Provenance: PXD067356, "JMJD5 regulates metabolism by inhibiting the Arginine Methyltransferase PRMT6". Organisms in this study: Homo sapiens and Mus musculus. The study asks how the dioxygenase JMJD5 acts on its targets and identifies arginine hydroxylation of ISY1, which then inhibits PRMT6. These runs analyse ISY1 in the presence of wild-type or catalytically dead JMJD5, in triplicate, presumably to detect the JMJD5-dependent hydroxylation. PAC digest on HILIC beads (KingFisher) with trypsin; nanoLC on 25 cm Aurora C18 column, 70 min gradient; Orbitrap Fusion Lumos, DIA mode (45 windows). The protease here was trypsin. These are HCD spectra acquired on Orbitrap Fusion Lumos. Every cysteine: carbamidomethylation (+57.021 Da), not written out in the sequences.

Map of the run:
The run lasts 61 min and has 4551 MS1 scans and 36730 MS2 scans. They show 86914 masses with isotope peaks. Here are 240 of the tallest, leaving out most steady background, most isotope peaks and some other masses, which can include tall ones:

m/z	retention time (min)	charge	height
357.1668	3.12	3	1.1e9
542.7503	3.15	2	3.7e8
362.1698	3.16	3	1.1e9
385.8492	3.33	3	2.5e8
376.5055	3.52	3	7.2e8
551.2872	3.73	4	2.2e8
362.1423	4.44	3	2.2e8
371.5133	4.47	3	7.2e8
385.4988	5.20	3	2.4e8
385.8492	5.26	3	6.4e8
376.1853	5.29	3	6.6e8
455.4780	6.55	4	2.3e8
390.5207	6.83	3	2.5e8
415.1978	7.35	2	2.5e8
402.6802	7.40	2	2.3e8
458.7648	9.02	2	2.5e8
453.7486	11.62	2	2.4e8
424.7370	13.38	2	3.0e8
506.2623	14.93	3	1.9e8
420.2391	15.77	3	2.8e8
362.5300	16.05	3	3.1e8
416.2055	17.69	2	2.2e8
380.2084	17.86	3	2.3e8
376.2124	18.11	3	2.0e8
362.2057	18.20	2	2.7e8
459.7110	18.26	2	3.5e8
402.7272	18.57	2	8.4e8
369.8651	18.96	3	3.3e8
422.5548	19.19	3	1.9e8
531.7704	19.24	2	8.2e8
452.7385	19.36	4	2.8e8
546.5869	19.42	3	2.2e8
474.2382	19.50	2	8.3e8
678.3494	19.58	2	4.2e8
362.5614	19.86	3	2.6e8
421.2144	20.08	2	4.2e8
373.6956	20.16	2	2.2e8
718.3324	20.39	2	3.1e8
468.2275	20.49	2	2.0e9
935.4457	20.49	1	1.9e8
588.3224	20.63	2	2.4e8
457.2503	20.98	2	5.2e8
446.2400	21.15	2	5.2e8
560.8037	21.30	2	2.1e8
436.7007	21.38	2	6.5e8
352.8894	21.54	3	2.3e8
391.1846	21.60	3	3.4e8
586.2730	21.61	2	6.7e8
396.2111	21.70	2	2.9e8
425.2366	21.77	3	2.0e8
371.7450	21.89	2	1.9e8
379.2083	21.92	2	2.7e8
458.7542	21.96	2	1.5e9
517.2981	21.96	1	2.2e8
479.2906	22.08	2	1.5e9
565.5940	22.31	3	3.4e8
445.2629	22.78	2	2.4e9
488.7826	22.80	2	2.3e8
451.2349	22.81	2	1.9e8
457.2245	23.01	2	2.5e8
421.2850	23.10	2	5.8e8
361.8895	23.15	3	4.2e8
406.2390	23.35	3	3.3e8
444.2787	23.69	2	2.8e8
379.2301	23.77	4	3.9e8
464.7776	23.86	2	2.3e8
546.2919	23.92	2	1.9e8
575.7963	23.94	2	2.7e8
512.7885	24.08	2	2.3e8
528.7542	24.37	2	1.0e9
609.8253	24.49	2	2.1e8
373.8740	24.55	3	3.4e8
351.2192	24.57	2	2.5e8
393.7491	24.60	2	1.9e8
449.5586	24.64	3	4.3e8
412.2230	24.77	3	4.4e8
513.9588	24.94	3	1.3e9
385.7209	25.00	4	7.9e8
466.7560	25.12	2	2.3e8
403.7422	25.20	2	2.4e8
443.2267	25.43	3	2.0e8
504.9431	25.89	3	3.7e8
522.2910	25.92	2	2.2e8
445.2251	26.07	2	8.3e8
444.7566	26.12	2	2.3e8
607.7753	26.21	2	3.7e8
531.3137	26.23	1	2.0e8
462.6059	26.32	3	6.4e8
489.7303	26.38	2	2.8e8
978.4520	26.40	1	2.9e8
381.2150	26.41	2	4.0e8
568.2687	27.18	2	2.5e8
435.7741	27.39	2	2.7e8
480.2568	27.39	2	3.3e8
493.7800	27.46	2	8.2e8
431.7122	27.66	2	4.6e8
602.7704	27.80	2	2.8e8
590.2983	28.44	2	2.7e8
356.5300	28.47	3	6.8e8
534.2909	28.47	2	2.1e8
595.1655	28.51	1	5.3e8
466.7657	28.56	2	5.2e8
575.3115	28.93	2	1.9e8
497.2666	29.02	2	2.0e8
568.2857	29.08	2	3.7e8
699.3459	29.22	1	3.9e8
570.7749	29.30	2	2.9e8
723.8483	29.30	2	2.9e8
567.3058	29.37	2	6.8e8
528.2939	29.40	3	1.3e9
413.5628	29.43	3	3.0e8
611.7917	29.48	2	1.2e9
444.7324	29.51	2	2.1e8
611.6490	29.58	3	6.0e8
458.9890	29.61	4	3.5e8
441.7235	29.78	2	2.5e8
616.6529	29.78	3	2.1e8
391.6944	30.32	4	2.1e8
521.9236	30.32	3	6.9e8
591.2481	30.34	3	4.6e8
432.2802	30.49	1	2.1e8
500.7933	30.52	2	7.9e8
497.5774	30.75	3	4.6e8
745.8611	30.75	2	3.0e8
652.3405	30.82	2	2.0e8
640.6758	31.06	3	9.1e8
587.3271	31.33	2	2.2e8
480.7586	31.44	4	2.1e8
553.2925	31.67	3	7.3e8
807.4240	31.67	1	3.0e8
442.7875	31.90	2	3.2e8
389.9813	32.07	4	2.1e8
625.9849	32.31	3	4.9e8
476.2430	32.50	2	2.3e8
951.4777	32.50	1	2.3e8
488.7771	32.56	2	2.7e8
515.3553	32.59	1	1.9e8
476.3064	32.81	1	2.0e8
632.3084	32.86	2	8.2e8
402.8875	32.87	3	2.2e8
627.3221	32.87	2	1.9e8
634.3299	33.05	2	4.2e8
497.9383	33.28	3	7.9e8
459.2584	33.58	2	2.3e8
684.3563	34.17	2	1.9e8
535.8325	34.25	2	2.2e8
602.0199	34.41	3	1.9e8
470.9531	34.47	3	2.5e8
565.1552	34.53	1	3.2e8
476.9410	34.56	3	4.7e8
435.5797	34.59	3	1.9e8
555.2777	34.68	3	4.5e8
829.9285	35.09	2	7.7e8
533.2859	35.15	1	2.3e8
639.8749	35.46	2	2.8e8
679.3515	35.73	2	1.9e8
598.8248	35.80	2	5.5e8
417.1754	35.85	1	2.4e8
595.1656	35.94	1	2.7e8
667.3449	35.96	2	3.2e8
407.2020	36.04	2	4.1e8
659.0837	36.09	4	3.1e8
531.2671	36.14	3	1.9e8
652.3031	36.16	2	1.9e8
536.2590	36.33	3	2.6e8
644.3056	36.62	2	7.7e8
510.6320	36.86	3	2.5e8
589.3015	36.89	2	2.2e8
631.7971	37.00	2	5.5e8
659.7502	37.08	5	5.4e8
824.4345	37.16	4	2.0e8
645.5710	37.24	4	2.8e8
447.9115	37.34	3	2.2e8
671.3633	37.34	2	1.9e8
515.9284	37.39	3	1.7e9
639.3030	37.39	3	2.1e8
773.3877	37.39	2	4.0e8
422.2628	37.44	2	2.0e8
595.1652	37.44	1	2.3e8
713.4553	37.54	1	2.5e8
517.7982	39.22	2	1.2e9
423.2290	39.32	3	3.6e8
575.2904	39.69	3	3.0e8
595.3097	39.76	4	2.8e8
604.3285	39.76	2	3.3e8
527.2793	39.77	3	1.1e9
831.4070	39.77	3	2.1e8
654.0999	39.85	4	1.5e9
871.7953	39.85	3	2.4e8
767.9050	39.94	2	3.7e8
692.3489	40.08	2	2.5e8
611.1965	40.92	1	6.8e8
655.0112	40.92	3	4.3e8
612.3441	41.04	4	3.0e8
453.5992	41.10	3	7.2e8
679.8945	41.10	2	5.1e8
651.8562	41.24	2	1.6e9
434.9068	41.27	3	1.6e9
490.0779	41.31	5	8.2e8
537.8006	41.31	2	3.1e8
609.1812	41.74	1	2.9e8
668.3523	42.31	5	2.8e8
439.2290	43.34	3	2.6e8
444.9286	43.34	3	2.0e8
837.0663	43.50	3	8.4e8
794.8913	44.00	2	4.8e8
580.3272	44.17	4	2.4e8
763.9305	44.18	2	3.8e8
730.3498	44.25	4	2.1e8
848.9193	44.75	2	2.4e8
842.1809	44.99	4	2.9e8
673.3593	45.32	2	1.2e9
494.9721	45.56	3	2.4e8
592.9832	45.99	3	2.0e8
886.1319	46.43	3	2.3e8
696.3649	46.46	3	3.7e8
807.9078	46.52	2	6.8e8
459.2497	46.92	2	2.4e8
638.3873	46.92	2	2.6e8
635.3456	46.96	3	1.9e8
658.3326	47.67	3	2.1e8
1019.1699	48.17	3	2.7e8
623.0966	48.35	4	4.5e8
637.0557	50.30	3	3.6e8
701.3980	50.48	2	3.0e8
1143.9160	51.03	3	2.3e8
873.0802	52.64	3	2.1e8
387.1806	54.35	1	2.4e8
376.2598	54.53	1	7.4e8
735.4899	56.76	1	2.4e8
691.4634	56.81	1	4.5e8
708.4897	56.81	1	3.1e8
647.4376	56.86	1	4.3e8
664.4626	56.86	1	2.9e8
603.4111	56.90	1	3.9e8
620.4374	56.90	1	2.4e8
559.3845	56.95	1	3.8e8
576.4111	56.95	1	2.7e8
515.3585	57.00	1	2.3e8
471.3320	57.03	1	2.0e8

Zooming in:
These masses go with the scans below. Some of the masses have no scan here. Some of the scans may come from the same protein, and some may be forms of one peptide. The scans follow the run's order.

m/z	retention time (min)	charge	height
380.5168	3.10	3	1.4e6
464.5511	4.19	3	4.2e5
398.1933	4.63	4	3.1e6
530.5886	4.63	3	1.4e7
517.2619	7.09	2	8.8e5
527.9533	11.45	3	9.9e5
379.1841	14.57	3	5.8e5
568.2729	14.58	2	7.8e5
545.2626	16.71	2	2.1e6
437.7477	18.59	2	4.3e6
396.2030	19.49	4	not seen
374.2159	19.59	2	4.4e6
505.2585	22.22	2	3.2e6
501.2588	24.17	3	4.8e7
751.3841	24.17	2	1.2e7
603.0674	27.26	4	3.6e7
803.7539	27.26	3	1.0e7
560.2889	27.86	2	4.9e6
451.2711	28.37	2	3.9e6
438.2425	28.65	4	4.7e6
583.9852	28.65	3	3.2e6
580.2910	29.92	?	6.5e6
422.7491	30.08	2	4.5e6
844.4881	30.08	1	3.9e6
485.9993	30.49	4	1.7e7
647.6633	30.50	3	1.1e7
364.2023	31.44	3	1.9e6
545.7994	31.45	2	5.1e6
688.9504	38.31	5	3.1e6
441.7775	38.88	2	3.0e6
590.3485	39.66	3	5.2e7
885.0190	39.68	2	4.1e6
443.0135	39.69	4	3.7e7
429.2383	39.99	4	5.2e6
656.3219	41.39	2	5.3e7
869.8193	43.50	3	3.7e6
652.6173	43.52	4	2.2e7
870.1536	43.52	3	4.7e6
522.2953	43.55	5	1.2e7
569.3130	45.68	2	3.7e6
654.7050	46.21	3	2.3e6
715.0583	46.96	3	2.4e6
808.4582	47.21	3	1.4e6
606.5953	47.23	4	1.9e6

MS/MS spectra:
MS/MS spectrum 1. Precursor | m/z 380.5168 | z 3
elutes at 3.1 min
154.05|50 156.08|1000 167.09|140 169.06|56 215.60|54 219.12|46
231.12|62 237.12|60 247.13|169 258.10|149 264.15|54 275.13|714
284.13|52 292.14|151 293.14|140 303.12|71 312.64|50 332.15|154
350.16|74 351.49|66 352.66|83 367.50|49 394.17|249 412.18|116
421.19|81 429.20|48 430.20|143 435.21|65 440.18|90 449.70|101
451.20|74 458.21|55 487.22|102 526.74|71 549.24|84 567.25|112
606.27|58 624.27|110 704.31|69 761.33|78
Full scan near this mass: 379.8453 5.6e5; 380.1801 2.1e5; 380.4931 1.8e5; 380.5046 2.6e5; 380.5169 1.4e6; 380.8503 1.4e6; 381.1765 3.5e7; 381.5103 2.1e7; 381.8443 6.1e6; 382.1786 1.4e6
Best hit: [+43.0058]-LAAHHHHHH (90%)
From: Neurofascin (Nfasc, A0A9Y2YA21, Mus musculus)
Explained peaks:
- 156.08: y_1
- 293.14: y_2
- 430.20: y_3
- 215.60: y_3++
- 567.25: y_4
- 284.13: y_4++
- 704.31: y_5
- 352.66: y_5++
- 421.19: y_6++
- 275.13: y_2-H2O
- 412.18: y_3-H2O
- 549.24: y_4-H2O

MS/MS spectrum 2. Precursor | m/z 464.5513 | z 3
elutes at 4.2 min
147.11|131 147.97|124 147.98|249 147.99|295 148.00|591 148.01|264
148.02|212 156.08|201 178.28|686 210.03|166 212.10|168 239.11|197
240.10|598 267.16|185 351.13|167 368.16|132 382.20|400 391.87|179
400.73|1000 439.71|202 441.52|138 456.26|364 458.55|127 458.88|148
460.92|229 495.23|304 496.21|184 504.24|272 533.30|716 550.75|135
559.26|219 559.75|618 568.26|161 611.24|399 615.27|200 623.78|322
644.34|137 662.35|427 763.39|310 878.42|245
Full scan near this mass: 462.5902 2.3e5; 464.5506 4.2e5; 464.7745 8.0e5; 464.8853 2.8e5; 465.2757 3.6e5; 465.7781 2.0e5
Best hit: QQQEDTETREK (99%)
From: Centlein (CNTLN, Q9NXG0)
Explained peaks:
- 147.11: y_1
- 533.30: y_4
- 267.16: y_4++
- 662.35: y_5
- 763.39: y_6
- 382.20: y_6++
- 878.42: y_7
- 439.71: y_7++
- 504.24: y_8++
- 568.26: y_9++
- 644.34: y_5-H2O
- 495.23: y_8-H2O++
- 559.26: y_9-H2O++
- 559.75: y_9-NH3++
- 623.78: y_10-NH3++
- 239.11: b_2-H2O
- 240.10: b_2-NH3
- 368.16: b_3-NH3
- 496.21: b_4-H2O
- 611.24: b_5-H2O
- 458.55: precursor-H2O+++
- 458.88: precursor-H2O+++ M+1

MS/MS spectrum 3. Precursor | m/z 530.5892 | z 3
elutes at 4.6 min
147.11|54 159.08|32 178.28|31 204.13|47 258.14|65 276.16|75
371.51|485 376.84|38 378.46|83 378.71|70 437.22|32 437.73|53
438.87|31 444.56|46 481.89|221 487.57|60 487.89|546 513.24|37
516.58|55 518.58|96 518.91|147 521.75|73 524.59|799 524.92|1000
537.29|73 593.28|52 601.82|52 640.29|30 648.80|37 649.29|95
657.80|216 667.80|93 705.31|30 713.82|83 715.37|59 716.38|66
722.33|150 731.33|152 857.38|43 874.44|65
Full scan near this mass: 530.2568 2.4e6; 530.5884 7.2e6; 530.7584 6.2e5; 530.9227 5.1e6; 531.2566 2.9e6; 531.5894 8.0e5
Best hit: EEEERRRAEEEK (90%)
From: Mitogen-activated protein kinase kinase kinase kinase 4 (MAP4K4, O95819)
Explained peaks:
- 147.11: y_1
- 276.16: y_2
- 537.29: y_8++
- 601.82: y_9++
- 444.56: y_10+++
- 487.57: y_11+++
- 593.28: b_9++
- 657.80: b_10++
- 722.33: b_11++
- 258.14: y_2-H2O
- 648.80: b_10-H2O++
- 649.29: b_10-NH3++
- 713.82: b_11-NH3++
- 524.59: precursor-H2O+++
- 524.92: precursor-NH3+++

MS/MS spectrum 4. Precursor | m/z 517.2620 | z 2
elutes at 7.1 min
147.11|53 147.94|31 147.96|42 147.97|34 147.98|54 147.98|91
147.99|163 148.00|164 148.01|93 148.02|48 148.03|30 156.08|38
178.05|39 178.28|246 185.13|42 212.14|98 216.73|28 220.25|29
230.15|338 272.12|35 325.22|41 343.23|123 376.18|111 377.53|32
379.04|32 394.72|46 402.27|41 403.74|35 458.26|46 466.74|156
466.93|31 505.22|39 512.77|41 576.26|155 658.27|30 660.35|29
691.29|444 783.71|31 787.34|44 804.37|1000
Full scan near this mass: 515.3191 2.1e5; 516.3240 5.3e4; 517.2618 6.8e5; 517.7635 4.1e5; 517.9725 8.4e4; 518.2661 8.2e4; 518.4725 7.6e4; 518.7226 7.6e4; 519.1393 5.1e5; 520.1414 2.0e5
Best hit: TKIDAENDK (99%)
From: Centlein (CNTLN, Q9NXG0)
Explained peaks:
- 147.11: y_1
- 376.18: y_3
- 505.22: y_4
- 576.26: y_5
- 691.29: y_6
- 804.37: y_7
- 466.74: y_8++
- 230.15: b_2
- 343.23: b_3
- 458.26: b_4
- 787.34: y_7-NH3
- 212.14: b_2-H2O
- 325.22: b_3-H2O

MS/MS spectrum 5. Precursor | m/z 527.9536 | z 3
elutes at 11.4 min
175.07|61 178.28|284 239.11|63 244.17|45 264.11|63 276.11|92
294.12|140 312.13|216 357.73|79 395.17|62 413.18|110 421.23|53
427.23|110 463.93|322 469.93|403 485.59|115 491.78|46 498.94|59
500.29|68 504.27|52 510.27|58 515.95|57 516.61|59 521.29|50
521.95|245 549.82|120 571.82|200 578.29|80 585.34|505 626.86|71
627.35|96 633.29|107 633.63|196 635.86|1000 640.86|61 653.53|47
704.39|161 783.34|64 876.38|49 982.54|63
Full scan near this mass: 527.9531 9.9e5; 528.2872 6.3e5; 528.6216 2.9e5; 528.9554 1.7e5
Best hit: SSHTAVPTRVNREK (90%)
From: Centlein (CNTLN, Q9NXG0)
Explained peaks:
- 500.29: y_8++
- 549.82: y_9++
- 585.34: y_10++
- 635.86: y_11++
- 704.39: y_12++
- 469.93: y_12+++
- 498.94: y_13+++
- 175.07: b_2
- 312.13: b_3
- 413.18: b_4
- 627.35: y_5-H2O
- 982.54: y_8-NH3
- 491.78: y_8-NH3++
- 626.86: y_11-H2O++
- 294.12: b_3-H2O
- 395.17: b_4-H2O
- 510.27: b_10-NH3++
- 521.95: precursor-H2O+++
- 239.11: int. HT

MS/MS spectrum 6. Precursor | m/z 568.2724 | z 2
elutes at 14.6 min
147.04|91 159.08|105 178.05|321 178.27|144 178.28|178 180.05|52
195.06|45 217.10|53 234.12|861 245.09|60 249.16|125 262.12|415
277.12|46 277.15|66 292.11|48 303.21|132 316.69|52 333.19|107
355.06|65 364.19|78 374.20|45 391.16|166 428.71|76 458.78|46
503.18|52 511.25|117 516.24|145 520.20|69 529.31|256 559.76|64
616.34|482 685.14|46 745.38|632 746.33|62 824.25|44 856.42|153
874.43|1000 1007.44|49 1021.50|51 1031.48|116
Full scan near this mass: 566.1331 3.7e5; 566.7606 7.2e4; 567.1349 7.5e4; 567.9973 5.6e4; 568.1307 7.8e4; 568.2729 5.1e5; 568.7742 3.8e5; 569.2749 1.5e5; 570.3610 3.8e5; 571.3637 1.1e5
Best hit: NFEESPERK (99%)
From: Protein lin-54 homolog (LIN54, Q6MZP7)
Explained peaks:
- 303.21: y_2
- 529.31: y_4
- 616.34: y_5
- 745.38: y_6
- 874.43: y_7
- 1021.50: y_8
- 511.25: y_8++
- 262.12: b_2
- 391.16: b_3
- 520.20: b_4
- 364.19: y_6-H2O++
- 856.42: y_7-H2O
- 428.71: y_7-H2O++
- 245.09: b_2-NH3
- 503.18: b_4-NH3
- 234.12: a_2
- 559.76: precursor-NH3++
- 277.12: int. FE

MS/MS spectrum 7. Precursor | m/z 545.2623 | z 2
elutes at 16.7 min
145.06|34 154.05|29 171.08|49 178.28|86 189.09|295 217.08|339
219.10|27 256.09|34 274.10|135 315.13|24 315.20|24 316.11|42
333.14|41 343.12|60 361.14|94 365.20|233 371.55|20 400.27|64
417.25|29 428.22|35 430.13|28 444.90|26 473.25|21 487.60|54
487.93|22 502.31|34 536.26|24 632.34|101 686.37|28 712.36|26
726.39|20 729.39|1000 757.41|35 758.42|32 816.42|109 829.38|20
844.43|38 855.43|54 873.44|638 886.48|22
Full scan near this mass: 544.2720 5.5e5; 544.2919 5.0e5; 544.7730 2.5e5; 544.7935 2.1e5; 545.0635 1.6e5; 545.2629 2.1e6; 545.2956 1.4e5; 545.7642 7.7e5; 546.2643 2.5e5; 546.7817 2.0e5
Best hit: SEGSPSQRLE (99%)
From: Mitogen-activated protein kinase kinase kinase kinase 4 (MAP4K4, O95819)
Explained peaks:
- 417.25: y_3
- 632.34: y_5
- 729.39: y_6
- 365.20: y_6++
- 816.42: y_7
- 873.44: y_8
- 217.08: b_2
- 274.10: b_3
- 361.14: b_4
- 829.38: b_8
- 712.36: y_6-NH3
- 855.43: y_8-H2O
- 428.22: y_8-H2O++
- 256.09: b_3-H2O
- 343.12: b_4-H2O
- 189.09: a_2
- 333.14: a_4
- 536.26: precursor-H2O++
- 145.06: int. GS

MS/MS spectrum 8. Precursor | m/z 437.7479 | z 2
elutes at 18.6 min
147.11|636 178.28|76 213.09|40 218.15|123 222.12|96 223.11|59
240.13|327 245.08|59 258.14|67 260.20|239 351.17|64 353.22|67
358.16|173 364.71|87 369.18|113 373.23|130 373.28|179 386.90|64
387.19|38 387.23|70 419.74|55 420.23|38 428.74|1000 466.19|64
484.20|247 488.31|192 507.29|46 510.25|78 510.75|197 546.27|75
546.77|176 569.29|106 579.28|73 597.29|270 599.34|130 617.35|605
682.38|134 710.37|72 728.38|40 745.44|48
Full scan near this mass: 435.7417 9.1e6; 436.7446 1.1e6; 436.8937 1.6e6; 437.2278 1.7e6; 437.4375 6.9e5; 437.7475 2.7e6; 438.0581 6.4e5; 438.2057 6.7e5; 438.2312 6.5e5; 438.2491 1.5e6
Best hit: EKEDLLK (99%)
From: Centlein (CNTLN, Q9NXG0) (or a close relative)
Explained peaks:
- 147.11: y_1
- 260.20: y_2
- 373.28: y_3
- 488.31: y_4
- 617.35: y_5
- 745.44: y_6
- 373.23: y_6++
- 258.14: b_2
- 387.19: b_3
- 728.38: b_6
- 599.34: y_5-H2O
- 364.71: y_6-NH3++
- 240.13: b_2-H2O
- 369.18: b_3-H2O
- 484.20: b_4-H2O
- 597.29: b_5-H2O
- 710.37: b_6-H2O
- 428.74: precursor-H2O++
- 245.08: int. ED
- 358.16: int. EDL

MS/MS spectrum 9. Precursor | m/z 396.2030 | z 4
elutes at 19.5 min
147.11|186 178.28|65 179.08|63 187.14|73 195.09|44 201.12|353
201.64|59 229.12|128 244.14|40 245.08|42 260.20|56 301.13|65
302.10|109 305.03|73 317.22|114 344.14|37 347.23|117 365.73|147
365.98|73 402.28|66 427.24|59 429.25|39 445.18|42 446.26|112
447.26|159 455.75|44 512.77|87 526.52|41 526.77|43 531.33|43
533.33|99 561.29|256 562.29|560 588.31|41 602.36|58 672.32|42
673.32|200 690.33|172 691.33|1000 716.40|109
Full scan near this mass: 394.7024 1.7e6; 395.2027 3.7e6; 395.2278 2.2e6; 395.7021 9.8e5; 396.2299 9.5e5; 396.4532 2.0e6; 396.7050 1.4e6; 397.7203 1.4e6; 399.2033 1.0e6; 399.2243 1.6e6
Best hit: [+43.0058]-YHTINGHNAEVRK (85%)
From: Heterogeneous nuclear ribonucleoproteins A2/B1 (HNRNPA2B1, P22626)
Explained peaks:
- 147.11: y_1
- 402.28: y_3
- 201.64: y_3++
- 531.33: y_4
- 602.36: y_5
- 716.40: y_6
- 427.24: y_7++
- 455.75: y_8++
- 512.77: y_9++
- 344.14: b_2
- 445.18: b_3
- 179.08: a_1

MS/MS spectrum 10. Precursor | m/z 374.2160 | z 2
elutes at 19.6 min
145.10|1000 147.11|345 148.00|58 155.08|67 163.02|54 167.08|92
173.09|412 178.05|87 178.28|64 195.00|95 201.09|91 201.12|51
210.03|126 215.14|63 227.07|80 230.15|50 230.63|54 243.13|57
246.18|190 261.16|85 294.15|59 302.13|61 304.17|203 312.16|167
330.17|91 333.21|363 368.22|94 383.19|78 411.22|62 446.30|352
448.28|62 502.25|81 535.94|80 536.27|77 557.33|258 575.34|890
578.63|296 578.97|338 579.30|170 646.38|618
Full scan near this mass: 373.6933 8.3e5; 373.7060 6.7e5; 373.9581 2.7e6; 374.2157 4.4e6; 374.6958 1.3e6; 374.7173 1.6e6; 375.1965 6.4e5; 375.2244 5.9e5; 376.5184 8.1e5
Best hit: TAELSVK (99%)
From: Centlein (CNTLN, Q9NXG0)
Explained peaks:
- 147.11: y_1
- 246.18: y_2
- 333.21: y_3
- 446.30: y_4
- 575.34: y_5
- 646.38: y_6
- 173.09: b_2
- 302.13: b_3
- 502.25: b_5
- 215.14: y_4-NH3++
- 557.33: y_5-H2O
- 155.08: b_2-H2O
- 145.10: a_2
- 201.09: int. AE
- 201.12: int. LS
- 243.13: int. EL
- 312.16: int. ELS-H2O
- 330.17: int. ELS

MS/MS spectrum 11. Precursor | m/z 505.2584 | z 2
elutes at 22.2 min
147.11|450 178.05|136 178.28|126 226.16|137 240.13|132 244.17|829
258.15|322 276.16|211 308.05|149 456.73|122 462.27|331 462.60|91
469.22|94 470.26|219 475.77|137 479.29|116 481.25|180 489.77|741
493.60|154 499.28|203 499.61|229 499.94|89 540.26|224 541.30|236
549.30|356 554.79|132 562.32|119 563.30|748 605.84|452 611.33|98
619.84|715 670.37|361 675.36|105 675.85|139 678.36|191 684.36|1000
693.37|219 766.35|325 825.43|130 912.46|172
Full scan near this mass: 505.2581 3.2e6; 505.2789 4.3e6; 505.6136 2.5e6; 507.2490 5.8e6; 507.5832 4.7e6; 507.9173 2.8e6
Best hit: PSFHAPEPK (99%)
From: Mitogen-activated protein kinase kinase kinase kinase 4 (MAP4K4, O95819)
Explained peaks:
- 147.11: y_1
- 244.17: y_2
- 470.26: y_4
- 541.30: y_5
- 678.36: y_6
- 825.43: y_7
- 912.46: y_8
- 456.73: y_8++
- 469.22: b_4
- 540.26: b_5
- 766.35: b_7
- 226.16: y_2-H2O

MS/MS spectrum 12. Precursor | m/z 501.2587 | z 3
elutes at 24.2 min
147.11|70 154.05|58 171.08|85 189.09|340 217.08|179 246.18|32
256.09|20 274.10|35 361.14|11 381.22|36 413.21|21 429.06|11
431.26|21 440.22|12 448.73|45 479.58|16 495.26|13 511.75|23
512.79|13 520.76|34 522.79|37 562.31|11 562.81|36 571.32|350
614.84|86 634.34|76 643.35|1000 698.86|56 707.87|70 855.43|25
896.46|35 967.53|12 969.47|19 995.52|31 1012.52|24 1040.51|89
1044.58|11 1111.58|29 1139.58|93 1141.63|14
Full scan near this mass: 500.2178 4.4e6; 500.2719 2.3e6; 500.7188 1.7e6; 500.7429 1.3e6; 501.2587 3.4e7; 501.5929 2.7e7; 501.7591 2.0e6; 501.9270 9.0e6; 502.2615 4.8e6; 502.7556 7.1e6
Relative to scan 7, the neutral mass is about 412.24 Da heavier. Recurring here: scan 7's b_2, b_3 and b_4. Shifted by that mass, divided by the ion's charge: scan 7's y_5 to 1044.58 (y_9 here), y_6 to 1141.63 (y_10 here), y_6++ to 571.32 (y_10++ here).
Best hit: SEGSPSQRLENAVK (99%)
From: Mitogen-activated protein kinase kinase kinase kinase 4 (MAP4K4, O95819)
Explained peaks:
- 147.11: y_1
- 246.18: y_2
- 431.26: y_4
- 1044.58: y_9
- 522.79: y_9++
- 1141.63: y_10
- 571.32: y_10++
- 614.84: y_11++
- 643.35: y_12++
- 707.87: y_13++
- 217.08: b_2
- 274.10: b_3
- 361.14: b_4
- 562.31: y_10-H2O++
- 562.81: y_10-NH3++
- 634.34: y_12-H2O++
- 698.86: y_13-H2O++
- 256.09: b_3-H2O
- 189.09: a_2
- 495.26: precursor-H2O+++

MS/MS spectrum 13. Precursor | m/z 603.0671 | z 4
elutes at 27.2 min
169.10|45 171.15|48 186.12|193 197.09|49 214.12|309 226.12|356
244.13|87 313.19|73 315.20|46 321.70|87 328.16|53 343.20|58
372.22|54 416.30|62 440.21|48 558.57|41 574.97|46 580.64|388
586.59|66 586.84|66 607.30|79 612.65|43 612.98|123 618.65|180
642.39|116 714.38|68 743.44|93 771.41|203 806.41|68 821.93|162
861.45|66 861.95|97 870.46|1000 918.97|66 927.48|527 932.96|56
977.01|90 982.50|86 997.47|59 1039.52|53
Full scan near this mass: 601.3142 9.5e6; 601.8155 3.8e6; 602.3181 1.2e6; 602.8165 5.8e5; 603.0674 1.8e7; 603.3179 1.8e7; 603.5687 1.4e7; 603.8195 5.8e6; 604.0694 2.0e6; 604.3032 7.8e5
Best hit: GSVVNVNPTNTRPQSDTPEIRK (99%)
From: Mitogen-activated protein kinase kinase kinase kinase 4 (MAP4K4, O95819)
Explained peaks:
- 416.30: y_3
- 642.39: y_5
- 321.70: y_5++
- 743.44: y_6
- 372.22: y_6++
- 714.38: y_12++
- 771.41: y_13++
- 821.93: y_14++
- 870.46: y_15++
- 580.64: y_15+++
- 927.48: y_16++
- 618.65: y_16+++
- 977.01: y_17++
- 244.13: b_3
- 343.20: b_4
- 982.50: b_10
- 932.96: b_18++
- 313.19: y_5-NH3++
- 861.45: y_15-H2O++
- 861.95: y_15-NH3++
- 918.97: y_16-NH3++
- 226.12: b_3-H2O
- 440.21: b_5-NH3
- 315.20: a_4
- 186.12: int. VN-CO
- 214.12: int. VN
- 328.16: int. NVN

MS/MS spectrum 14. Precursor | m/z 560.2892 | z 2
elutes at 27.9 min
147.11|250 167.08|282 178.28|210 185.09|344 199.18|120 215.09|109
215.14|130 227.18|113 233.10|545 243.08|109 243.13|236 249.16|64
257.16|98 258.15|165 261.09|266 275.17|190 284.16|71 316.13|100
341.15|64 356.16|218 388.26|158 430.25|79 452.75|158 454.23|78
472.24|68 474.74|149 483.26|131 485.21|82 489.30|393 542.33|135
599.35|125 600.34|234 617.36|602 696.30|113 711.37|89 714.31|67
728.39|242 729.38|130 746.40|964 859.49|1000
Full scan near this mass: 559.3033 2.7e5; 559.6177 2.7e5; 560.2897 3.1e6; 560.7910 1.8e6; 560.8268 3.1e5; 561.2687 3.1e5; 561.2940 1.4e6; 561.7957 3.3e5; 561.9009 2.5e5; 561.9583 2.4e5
Best hit: EMLEQTLQK (99%)
From: Centlein (CNTLN, Q9NXG0)
Explained peaks:
- 147.11: y_1
- 275.17: y_2
- 388.26: y_3
- 489.30: y_4
- 617.36: y_5
- 746.40: y_6
- 859.49: y_7
- 430.25: y_7++
- 261.09: b_2
- 257.16: y_2-H2O
- 258.15: y_2-NH3
- 599.35: y_5-H2O
- 600.34: y_5-NH3
- 728.39: y_6-H2O
- 729.38: y_6-NH3
- 243.08: b_2-H2O
- 356.16: b_3-H2O
- 485.21: b_4-H2O
- 714.31: b_6-H2O
- 233.10: a_2
- 215.14: int. TL
- 243.13: int. LE
- 472.24: int. LEQT

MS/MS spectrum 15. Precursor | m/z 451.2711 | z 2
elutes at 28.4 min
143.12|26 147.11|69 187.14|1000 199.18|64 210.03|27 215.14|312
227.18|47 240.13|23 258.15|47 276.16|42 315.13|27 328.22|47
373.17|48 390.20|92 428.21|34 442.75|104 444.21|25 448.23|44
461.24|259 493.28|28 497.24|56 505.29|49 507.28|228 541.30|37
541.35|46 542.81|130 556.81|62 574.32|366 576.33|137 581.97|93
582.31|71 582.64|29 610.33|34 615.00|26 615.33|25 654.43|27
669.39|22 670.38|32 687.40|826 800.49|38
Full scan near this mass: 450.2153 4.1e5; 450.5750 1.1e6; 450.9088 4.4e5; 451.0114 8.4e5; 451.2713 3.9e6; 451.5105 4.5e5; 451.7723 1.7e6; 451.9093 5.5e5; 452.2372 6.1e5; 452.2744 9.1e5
Best hit: TLLLANEK (99%)
From: Centlein (CNTLN, Q9NXG0)
Explained peaks:
- 147.11: y_1
- 276.16: y_2
- 390.20: y_3
- 461.24: y_4
- 574.32: y_5
- 687.40: y_6
- 800.49: y_7
- 215.14: b_2
- 328.22: b_3
- 258.15: y_2-H2O
- 373.17: y_3-NH3
- 444.21: y_4-NH3
- 669.39: y_6-H2O
- 670.38: y_6-NH3
- 187.14: a_2
- 199.18: int. LL-CO
- 227.18: int. LL
- 315.13: int. ANE
- 428.21: int. LANE

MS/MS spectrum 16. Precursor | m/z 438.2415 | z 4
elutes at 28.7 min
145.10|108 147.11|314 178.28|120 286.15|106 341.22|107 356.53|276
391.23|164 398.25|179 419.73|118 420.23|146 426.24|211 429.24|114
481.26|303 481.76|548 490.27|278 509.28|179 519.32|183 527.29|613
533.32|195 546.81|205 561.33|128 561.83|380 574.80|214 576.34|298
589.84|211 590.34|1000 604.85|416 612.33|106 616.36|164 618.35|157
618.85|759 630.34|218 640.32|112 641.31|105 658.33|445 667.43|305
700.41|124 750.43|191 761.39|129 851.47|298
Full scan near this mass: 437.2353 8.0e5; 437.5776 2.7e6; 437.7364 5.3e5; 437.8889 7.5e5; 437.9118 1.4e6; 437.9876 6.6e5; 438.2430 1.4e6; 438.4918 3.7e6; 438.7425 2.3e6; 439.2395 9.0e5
Best hit: ERLQMLQTNYRAVK (99%)
From: Centlein (CNTLN, Q9NXG0)
Explained peaks:
- 147.11: y_1
- 750.43: y_6
- 851.47: y_7
- 426.24: y_7++
- 490.27: y_8++
- 546.81: y_9++
- 612.33: y_10++
- 286.15: b_2
- 527.29: b_4
- 658.33: b_5
- 481.26: y_8-H2O++
- 481.76: y_8-NH3++
- 509.28: b_4-H2O
- 640.32: b_5-H2O
- 641.31: b_5-NH3
- 630.34: a_5
- 398.25: int. RLQ

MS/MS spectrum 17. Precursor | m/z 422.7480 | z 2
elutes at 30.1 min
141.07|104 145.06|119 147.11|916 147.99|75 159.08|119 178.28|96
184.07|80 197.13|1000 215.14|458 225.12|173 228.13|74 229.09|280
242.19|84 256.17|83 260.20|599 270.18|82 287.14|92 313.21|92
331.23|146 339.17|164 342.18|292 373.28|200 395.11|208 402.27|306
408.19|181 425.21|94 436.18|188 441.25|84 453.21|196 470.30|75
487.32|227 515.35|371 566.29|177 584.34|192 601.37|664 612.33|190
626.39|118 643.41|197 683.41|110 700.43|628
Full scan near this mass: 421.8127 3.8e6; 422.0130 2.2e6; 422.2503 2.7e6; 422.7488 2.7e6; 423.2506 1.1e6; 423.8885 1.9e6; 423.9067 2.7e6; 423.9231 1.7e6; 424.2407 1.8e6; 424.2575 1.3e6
Best hit: [+43.0058]-TGQLAAIK (85%)
From: Mitogen-activated protein kinase kinase kinase kinase 4 (MAP4K4, O95819) (or a close relative)
Explained peaks:
- 147.11: y_1
- 260.20: y_2
- 331.23: y_3
- 402.27: y_4
- 515.35: y_5
- 643.41: y_6
- 700.43: y_7
- 145.06: b_1
- 242.19: y_2-H2O
- 626.39: y_6-NH3
- 683.41: y_7-NH3
- 184.07: b_2-H2O
- 425.21: b_4-H2O
- 256.17: int. LAA

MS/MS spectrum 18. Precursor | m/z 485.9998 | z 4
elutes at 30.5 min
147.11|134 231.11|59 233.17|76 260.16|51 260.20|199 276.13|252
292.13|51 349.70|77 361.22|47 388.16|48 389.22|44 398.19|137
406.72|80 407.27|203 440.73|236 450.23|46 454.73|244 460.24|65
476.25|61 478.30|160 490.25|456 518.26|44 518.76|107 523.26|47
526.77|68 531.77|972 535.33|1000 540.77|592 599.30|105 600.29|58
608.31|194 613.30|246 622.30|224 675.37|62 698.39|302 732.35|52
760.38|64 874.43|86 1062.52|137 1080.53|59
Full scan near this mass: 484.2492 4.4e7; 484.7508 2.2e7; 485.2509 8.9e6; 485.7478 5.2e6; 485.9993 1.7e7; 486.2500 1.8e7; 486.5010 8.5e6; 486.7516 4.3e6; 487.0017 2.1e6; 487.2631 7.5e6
Best hit: YSHHRNIATYYGAFIK (99%)
From: Mitogen-activated protein kinase kinase kinase kinase 4 (MAP4K4, O95819) (or a close relative)
Explained peaks:
- 147.11: y_1
- 260.20: y_2
- 407.27: y_3
- 478.30: y_4
- 535.33: y_5
- 698.39: y_6
- 349.70: y_6++
- 388.16: b_3
- 398.19: b_6++
- 454.73: b_7++
- 490.25: b_8++
- 1080.53: b_9
- 540.77: b_9++
- 622.30: b_10++
- 732.35: b_12++
- 1062.52: b_9-H2O
- 531.77: b_9-H2O++
- 613.30: b_10-H2O++
- 276.13: int. GAF
- 292.13: int. YGA
- 389.22: int. GAFI

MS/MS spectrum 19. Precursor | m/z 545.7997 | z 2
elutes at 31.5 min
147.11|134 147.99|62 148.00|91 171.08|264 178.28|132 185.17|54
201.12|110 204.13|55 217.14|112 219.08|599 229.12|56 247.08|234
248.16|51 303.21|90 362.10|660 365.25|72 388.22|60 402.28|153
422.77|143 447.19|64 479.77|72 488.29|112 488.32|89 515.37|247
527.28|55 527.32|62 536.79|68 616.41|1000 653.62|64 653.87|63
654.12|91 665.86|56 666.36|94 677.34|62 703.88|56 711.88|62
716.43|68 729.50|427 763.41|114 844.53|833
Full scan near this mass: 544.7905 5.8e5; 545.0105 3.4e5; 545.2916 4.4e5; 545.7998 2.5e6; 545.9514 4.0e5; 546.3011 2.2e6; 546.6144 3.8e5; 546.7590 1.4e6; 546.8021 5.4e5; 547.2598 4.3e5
Best hit: DMDITLVRK (99%)
From: Centlein (CNTLN, Q9NXG0)
Explained peaks:
- 147.11: y_1
- 303.21: y_2
- 402.28: y_3
- 515.37: y_4
- 616.41: y_5
- 729.50: y_6
- 365.25: y_6++
- 844.53: y_7
- 422.77: y_7++
- 488.29: y_8++
- 247.08: b_2
- 362.10: b_3
- 479.77: y_8-NH3++
- 219.08: a_2
- 536.79: precursor-H2O++
- 201.12: int. DI-CO
- 229.12: int. DI

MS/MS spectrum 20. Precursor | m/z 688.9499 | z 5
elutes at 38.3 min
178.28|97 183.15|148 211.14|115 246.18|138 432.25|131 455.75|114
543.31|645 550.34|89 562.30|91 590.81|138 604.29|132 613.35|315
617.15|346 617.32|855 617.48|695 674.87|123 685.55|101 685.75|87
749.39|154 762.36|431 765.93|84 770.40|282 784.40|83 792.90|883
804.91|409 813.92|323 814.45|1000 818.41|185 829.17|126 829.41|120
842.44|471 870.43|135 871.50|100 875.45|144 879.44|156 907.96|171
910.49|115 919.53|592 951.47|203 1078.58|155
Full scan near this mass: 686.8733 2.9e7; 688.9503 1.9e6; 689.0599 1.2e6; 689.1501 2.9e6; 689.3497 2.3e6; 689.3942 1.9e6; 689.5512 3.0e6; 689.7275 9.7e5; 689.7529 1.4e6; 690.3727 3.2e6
Best hit: KPVVTFQAHDGPVYSMVSTDRHLLSAGDGEVK (90%)
From: THO complex subunit 6 (THOC6, Q86W42)
Explained peaks:
- 246.18: y_2
- 432.25: y_4
- 604.29: y_6
- 762.36: y_8
- 875.45: y_9
- 749.39: y_14++
- 792.90: y_15++
- 842.44: y_16++
- 907.96: y_17++
- 951.47: y_18++
- 871.50: b_8
- 562.30: b_10++
- 590.81: b_11++
- 770.40: b_14++
- 813.92: b_15++
- 879.44: b_16++
- 818.41: b_22+++
- 784.40: y_15-NH3++
- 804.91: b_15-H2O++
- 870.43: b_16-H2O++
- 685.55: precursor-NH3^5
- 685.75: precursor-NH3^5 M+1

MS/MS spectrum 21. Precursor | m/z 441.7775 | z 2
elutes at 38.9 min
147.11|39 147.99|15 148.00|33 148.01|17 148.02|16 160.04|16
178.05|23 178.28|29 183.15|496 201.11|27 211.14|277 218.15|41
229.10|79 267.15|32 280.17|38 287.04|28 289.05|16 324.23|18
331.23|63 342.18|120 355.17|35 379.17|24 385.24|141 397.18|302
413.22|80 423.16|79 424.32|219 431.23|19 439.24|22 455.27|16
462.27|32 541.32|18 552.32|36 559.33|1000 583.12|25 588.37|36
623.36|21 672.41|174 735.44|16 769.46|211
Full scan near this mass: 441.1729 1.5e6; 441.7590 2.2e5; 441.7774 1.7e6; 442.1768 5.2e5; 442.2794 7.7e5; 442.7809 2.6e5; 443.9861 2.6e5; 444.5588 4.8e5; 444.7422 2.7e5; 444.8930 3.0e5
Best hit: LPIPMIAK (99%)
From: Serine/threonine-protein kinase greatwall (MASTL, Q96GX5)
Explained peaks:
- 147.11: y_1
- 218.15: y_2
- 331.23: y_3
- 462.27: y_4
- 559.33: y_5
- 280.17: y_5++
- 672.41: y_6
- 769.46: y_7
- 385.24: y_7++
- 211.14: b_2
- 324.23: b_3
- 552.32: b_5
- 183.15: a_2
- 201.11: int. PM-CO
- 229.10: int. PM
- 342.18: int. IPM
- 413.22: int. PMIA
- 439.24: int. PIPM
- 455.27: int. IPMI
- 623.36: int. PIPMIA

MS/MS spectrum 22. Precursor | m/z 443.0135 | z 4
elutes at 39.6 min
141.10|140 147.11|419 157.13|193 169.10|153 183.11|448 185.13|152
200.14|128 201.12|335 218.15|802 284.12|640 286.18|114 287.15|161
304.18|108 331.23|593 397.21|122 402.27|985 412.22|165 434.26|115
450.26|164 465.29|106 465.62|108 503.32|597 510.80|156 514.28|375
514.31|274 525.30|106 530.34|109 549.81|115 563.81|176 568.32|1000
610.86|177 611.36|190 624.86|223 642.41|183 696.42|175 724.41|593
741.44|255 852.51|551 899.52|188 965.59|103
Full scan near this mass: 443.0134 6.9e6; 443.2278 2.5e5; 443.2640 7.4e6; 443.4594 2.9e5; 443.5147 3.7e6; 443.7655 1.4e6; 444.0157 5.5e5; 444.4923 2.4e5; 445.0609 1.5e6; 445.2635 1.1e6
Best hit: EVFRPLKPADLTALAK (99%)
From: Mitogen-activated protein kinase kinase kinase kinase 4 (MAP4K4, O95819)
Explained peaks:
- 147.11: y_1
- 218.15: y_2
- 331.23: y_3
- 402.27: y_4
- 503.32: y_5
- 899.52: y_9
- 450.26: y_9++
- 514.31: y_10++
- 465.29: y_13+++
- 200.14: y_2-H2O
- 610.86: y_12-NH3++
- 514.28: b_4-H2O
- 724.41: b_6-H2O
- 852.51: b_7-H2O
- 510.80: b_9-H2O++
- 568.32: b_10-H2O++
- 624.86: b_11-H2O++
- 201.12: a_2
- 141.10: int. PA-CO
- 157.13: int. AL-CO
- 169.10: int. PA
- 185.13: int. AL
- 284.12: int. PAD
- 286.18: int. LTA
- 304.18: int. FR
- 397.21: int. PADL
- 412.22: int. KPAD
- 465.62: y_13+++ M+1
- 611.36: y_12-NH3++ M+1

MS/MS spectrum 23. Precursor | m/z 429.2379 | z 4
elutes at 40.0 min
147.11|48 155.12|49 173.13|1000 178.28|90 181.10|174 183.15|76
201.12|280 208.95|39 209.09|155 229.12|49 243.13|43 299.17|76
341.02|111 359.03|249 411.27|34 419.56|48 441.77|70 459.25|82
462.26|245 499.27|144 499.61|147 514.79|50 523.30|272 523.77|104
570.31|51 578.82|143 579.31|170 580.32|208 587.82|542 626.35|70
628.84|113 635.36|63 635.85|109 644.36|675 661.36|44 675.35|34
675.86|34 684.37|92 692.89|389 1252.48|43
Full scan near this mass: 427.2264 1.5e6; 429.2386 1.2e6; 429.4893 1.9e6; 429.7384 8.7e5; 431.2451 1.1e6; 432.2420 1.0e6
Best hit: TVEPLEYYRRFLK (99%)
From: Exosome complex component RRP43 (EXOSC8, Q96B26)
Explained peaks:
- 147.11: y_1
- 441.77: y_6++
- 523.30: y_7++
- 587.82: y_8++
- 644.36: y_9++
- 692.89: y_10++
- 462.26: y_10+++
- 201.12: b_2
- 514.79: y_7-NH3++
- 578.82: y_8-H2O++
- 579.31: y_8-NH3++
- 635.36: y_9-H2O++
- 635.85: y_9-NH3++
- 173.13: a_2
- 229.12: int. VE
- 243.13: int. LE

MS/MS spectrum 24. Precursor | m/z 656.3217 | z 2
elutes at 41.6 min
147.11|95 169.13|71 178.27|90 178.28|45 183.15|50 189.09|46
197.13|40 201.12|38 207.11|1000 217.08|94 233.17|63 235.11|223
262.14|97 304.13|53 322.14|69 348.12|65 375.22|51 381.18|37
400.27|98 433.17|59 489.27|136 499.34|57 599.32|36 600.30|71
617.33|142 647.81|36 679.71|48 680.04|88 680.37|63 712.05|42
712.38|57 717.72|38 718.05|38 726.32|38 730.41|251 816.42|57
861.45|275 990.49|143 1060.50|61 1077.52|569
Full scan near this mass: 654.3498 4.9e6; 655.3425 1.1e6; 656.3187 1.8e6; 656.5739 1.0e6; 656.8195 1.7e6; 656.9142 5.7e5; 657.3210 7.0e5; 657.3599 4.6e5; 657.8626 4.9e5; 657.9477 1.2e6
Best hit: SFSEMLQNLDK (90%)
From: Centlein (CNTLN, Q9NXG0)
Explained peaks:
- 147.11: y_1
- 262.14: y_2
- 375.22: y_3
- 489.27: y_4
- 617.33: y_5
- 730.41: y_6
- 861.45: y_7
- 990.49: y_8
- 1077.52: y_9
- 235.11: b_2
- 322.14: b_3
- 599.32: y_5-H2O
- 600.30: y_5-NH3
- 1060.50: y_9-NH3
- 304.13: b_3-H2O
- 433.17: b_4-H2O
- 207.11: a_2
- 189.09: int. SE-CO
- 217.08: int. SE
- 348.12: int. SEM

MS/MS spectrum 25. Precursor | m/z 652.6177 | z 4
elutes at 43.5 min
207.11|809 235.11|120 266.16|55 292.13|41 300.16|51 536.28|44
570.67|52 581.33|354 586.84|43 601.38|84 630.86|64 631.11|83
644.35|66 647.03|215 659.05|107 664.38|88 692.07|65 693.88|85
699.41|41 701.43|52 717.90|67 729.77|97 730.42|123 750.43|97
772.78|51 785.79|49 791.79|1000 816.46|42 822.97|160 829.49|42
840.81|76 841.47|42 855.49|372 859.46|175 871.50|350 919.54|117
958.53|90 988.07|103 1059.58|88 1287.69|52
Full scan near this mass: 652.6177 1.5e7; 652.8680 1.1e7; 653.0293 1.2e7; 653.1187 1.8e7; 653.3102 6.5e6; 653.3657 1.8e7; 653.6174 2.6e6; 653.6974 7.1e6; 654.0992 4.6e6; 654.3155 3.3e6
Best hit: SFGELVHKPLLVDLTVEEGQRLK (99%)
From: Mitogen-activated protein kinase kinase kinase kinase 4 (MAP4K4, O95819)
Explained peaks:
- 601.38: y_5
- 730.42: y_6
- 859.46: y_7
- 958.53: y_8
- 1059.58: y_9
- 586.84: y_10++
- 1287.69: y_11
- 644.35: y_11++
- 693.88: y_12++
- 750.43: y_13++
- 855.49: y_15++
- 570.67: y_15+++
- 919.54: y_16++
- 988.07: y_17++
- 659.05: y_17+++
- 692.07: y_18+++
- 729.77: y_19+++
- 772.78: y_20+++
- 791.79: y_21+++
- 840.81: y_22+++
- 630.86: y_22++++
- 235.11: b_2
- 292.13: b_3
- 816.46: b_15-H2O++
- 207.11: a_2
- 266.16: int. HK
- 300.16: int. GEL
- 631.11: y_22++++ M+1

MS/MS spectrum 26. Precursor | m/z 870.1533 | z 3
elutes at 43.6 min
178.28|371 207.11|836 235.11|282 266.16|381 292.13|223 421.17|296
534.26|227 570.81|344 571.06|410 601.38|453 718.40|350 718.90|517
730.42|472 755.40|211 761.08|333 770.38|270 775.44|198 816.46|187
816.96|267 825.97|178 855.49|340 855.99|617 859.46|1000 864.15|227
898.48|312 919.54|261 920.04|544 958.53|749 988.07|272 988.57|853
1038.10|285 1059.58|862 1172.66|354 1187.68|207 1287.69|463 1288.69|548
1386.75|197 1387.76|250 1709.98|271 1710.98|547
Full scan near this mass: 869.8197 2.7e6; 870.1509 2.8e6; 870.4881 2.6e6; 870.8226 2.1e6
Best hit: SFGELVHKPLLVDLTVEEGQRLK picked at isotope +1 (99%)
From: Mitogen-activated protein kinase kinase kinase kinase 4 (MAP4K4, O95819)
Explained peaks:
- 601.38: y_5
- 730.42: y_6
- 859.46: y_7
- 958.53: y_8
- 1059.58: y_9
- 1172.66: y_10
- 1287.69: y_11
- 1386.75: y_12
- 1709.98: y_15
- 855.49: y_15++
- 919.54: y_16++
- 988.07: y_17++
- 235.11: b_2
- 292.13: b_3
- 421.17: b_4
- 534.26: b_5
- 770.38: b_7
- 898.48: b_8
- 718.40: b_13++
- 816.46: b_15-H2O++
- 207.11: a_2
- 864.15: precursor-NH3+++
- 266.16: int. HK
- 718.90: b_13++ M+1
- 816.96: b_15-H2O++ M+1
- 855.99: y_15++ M+1
- 920.04: y_16++ M+1
- 988.57: y_17++ M+1
- 1288.69: y_11 M+1
- 1387.76: y_12 M+1
- 1710.98: y_15 M+1

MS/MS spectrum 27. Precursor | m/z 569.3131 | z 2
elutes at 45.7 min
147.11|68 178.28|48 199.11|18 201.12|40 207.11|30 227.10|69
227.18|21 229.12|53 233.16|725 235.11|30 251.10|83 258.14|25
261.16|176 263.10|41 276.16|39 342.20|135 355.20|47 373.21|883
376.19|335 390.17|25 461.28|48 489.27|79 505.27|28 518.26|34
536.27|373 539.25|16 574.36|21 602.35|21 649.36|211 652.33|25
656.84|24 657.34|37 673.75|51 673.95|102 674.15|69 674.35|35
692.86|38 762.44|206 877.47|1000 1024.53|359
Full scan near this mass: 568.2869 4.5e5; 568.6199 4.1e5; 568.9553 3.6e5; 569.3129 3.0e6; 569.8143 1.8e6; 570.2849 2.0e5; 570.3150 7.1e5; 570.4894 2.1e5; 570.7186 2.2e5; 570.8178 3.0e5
Best hit: LFDLLYPEK (99%)
From: Mediator of RNA polymerase II transcription subunit 23 (MED23, Q9ULK4)
Explained peaks:
- 147.11: y_1
- 276.16: y_2
- 373.21: y_3
- 536.27: y_4
- 649.36: y_5
- 762.44: y_6
- 877.47: y_7
- 1024.53: y_8
- 261.16: b_2
- 376.19: b_3
- 489.27: b_4
- 602.35: b_5
- 258.14: y_2-H2O
- 355.20: y_3-H2O
- 518.26: y_4-H2O
- 233.16: a_2
- 461.28: a_4
- 574.36: a_5
- 199.11: int. PE-CO
- 201.12: int. DL-CO
- 227.10: int. PE
- 227.18: int. LL
- 229.12: int. DL
- 235.11: int. FD-CO
- 263.10: int. FD
- 342.20: int. DLL
- 390.17: int. YPE
- 505.27: int. DLLY

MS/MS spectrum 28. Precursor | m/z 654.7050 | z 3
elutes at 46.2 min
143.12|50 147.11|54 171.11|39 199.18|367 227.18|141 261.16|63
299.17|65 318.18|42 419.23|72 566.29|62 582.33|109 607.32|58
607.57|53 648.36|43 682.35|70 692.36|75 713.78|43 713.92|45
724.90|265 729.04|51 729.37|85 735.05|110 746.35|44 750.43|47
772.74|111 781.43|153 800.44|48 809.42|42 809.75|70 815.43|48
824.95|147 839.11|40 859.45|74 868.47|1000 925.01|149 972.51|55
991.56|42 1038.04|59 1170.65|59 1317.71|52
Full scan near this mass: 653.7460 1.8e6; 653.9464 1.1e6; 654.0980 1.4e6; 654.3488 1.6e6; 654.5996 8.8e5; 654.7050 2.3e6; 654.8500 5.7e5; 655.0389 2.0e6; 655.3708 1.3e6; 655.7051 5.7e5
Best hit: LLSSLGIDTRNILFTGNK (99%)
From: Aftiphilin (AFTPH, Q6ULP2)
Explained peaks:
- 147.11: y_1
- 261.16: y_2
- 318.18: y_3
- 419.23: y_4
- 566.29: y_5
- 582.33: y_10++
- 724.90: y_13++
- 781.43: y_14++
- 824.95: y_15++
- 868.47: y_16++
- 925.01: y_17++
- 227.18: b_2
- 1170.65: b_11
- 199.18: a_2
- 143.12: int. LG-CO
- 171.11: int. LG

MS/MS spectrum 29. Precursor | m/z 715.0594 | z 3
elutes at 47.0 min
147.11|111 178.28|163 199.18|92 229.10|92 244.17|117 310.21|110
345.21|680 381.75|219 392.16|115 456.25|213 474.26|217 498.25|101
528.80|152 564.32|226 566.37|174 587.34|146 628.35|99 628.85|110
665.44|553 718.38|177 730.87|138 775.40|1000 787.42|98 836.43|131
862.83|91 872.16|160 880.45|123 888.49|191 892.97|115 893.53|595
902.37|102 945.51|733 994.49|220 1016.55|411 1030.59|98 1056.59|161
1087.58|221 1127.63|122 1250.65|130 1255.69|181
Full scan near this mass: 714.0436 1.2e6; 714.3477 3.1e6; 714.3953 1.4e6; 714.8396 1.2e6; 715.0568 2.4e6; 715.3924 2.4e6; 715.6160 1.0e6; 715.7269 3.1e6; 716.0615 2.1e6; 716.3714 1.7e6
Best hit: KQPVIVPMYAAGLGMLEPTK (99%)
From: Aftiphilin (AFTPH, Q6ULP2)
Explained peaks:
- 147.11: y_1
- 345.21: y_3
- 474.26: y_4
- 587.34: y_5
- 718.38: y_6
- 775.40: y_7
- 888.49: y_8
- 945.51: y_9
- 1016.55: y_10
- 1087.58: y_11
- 1250.65: y_12
- 566.37: b_5
- 665.44: b_6
- 381.75: b_7++
- 893.53: b_8
- 1056.59: b_9
- 528.80: b_9++
- 1127.63: b_10
- 564.32: b_10++
- 1255.69: b_12
- 628.35: b_12++
- 456.25: y_4-H2O
- 730.87: y_14-H2O++
- 229.10: int. PM
- 310.21: int. PVI
- 392.16: int. PMY
- 628.85: b_12++ M+1

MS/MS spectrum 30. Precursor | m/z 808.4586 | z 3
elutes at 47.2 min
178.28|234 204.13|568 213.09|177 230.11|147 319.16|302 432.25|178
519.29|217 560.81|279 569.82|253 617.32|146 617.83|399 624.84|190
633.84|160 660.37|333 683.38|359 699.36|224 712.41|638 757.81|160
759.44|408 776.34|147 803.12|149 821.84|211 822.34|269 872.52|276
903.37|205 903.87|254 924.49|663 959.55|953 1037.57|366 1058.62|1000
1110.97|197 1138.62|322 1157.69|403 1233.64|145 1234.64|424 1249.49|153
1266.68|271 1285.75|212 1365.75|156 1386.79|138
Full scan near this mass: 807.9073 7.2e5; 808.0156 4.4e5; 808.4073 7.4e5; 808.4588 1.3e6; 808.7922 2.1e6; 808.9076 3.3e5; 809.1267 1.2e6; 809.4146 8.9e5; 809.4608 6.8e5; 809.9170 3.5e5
Best hit: RLQVTNPDLTQVVSLVVEREK (99%)
From: Centlein (CNTLN, Q9NXG0)
Explained peaks:
- 660.37: y_5
- 759.44: y_6
- 872.52: y_7
- 959.55: y_8
- 1058.62: y_9
- 1157.69: y_10
- 1285.75: y_11
- 1386.79: y_12
- 712.41: b_6
- 924.49: b_8
- 1037.57: b_9
- 519.29: b_9++
- 1138.62: b_10
- 569.82: b_10++
- 1266.68: b_11
- 633.84: b_11++
- 1365.75: b_12
- 683.38: b_12++
- 560.81: b_10-H2O++
- 624.84: b_11-H2O++
- 213.09: int. PD
- 230.11: int. TQ

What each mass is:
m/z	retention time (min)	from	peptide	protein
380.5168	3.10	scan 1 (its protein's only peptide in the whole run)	[+43.0058]-LAAHHHHHH	Nfasc (rests on one peptide)
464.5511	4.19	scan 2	QQQEDTETREK	CNTLN
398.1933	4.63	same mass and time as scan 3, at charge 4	EEEERRRAEEEK	MAP4K4
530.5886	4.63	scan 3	EEEERRRAEEEK	MAP4K4
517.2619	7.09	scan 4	TKIDAENDK	CNTLN
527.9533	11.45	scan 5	SSHTAVPTRVNREK	CNTLN
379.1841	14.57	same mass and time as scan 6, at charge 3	NFEESPERK	LIN54
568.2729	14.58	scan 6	NFEESPERK	LIN54
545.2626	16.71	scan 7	SEGSPSQRLE	MAP4K4
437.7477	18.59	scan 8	EKEDLLK	CNTLN (or a close relative)
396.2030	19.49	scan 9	[+43.0058]-YHTINGHNAEVRK	HNRNPA2B1
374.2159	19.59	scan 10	TAELSVK	CNTLN
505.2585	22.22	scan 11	PSFHAPEPK	MAP4K4
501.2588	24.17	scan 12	SEGSPSQRLENAVK	MAP4K4
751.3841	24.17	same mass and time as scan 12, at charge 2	SEGSPSQRLENAVK	MAP4K4
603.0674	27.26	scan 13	GSVVNVNPTNTRPQSDTPEIRK	MAP4K4
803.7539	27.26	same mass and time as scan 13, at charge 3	GSVVNVNPTNTRPQSDTPEIRK	MAP4K4
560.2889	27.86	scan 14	EMLEQTLQK	CNTLN
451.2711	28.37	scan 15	TLLLANEK	CNTLN
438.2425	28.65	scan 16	ERLQMLQTNYRAVK	CNTLN
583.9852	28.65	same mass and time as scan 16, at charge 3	ERLQMLQTNYRAVK	CNTLN
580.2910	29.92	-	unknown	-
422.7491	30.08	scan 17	[+43.0058]-TGQLAAIK	MAP4K4 (or a close relative)
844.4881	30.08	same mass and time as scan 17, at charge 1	[+43.0058]-TGQLAAIK	MAP4K4 (or a close relative)
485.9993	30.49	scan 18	YSHHRNIATYYGAFIK	MAP4K4 (or a close relative)
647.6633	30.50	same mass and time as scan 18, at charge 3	YSHHRNIATYYGAFIK	MAP4K4 (or a close relative)
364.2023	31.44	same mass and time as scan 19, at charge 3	DMDITLVRK	CNTLN
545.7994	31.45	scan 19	DMDITLVRK	CNTLN
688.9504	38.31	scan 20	KPVVTFQAHDGPVYSMVSTDRHLLSAGDGEVK	THOC6
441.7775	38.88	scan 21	LPIPMIAK	MASTL
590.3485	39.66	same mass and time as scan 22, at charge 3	EVFRPLKPADLTALAK	MAP4K4
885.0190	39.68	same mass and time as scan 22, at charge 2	EVFRPLKPADLTALAK	MAP4K4
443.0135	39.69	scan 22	EVFRPLKPADLTALAK	MAP4K4
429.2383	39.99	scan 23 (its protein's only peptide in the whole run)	TVEPLEYYRRFLK	EXOSC8 (rests on one peptide)
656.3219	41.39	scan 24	SFSEMLQNLDK	CNTLN
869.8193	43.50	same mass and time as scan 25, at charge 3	SFGELVHKPLLVDLTVEEGQRLK	MAP4K4
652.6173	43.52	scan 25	SFGELVHKPLLVDLTVEEGQRLK	MAP4K4
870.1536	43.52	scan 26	SFGELVHKPLLVDLTVEEGQRLK picked at isotope +1	MAP4K4
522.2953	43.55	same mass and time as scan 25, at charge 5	SFGELVHKPLLVDLTVEEGQRLK	MAP4K4
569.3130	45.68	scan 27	LFDLLYPEK	MED23
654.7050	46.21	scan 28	LLSSLGIDTRNILFTGNK	AFTPH
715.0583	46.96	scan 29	KQPVIVPMYAAGLGMLEPTK	AFTPH
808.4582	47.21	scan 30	RLQVTNPDLTQVVSLVVEREK	CNTLN
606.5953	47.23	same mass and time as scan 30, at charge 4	RLQVTNPDLTQVVSLVVEREK	CNTLN

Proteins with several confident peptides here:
- Scans 2, 4, 5, 8, 10, 14, 15, 16, 19, 24 and 30: 11 peptides of Centlein (CNTLN, Q9NXG0). These scans cover residues 132-152, 321-329, 564-577, 685-693, 731-741, 955-968, 1004-1010, 1050-1056, 1166-1176, 1269-1276 and 1352-1360 of its 1405 residues. 1 of the peptides could also come from a close relative.
- Scans 3, 7, 11, 12, 13, 17, 18, 22, 25 and 26: 9 peptides of Mitogen-activated protein kinase kinase kinase kinase 4 (MAP4K4, O95819). These scans cover residues 47-54, 76-91, 447-458, 549-557, 712-725, 732-747, 899-920 and 1063-1085 of its 1239 residues. 2 of the peptides could also come from a close relative.
- Scans 28 and 29: 2 peptides of Aftiphilin (AFTPH, Q6ULP2). These scans cover residues 727-764 of its 936 residues.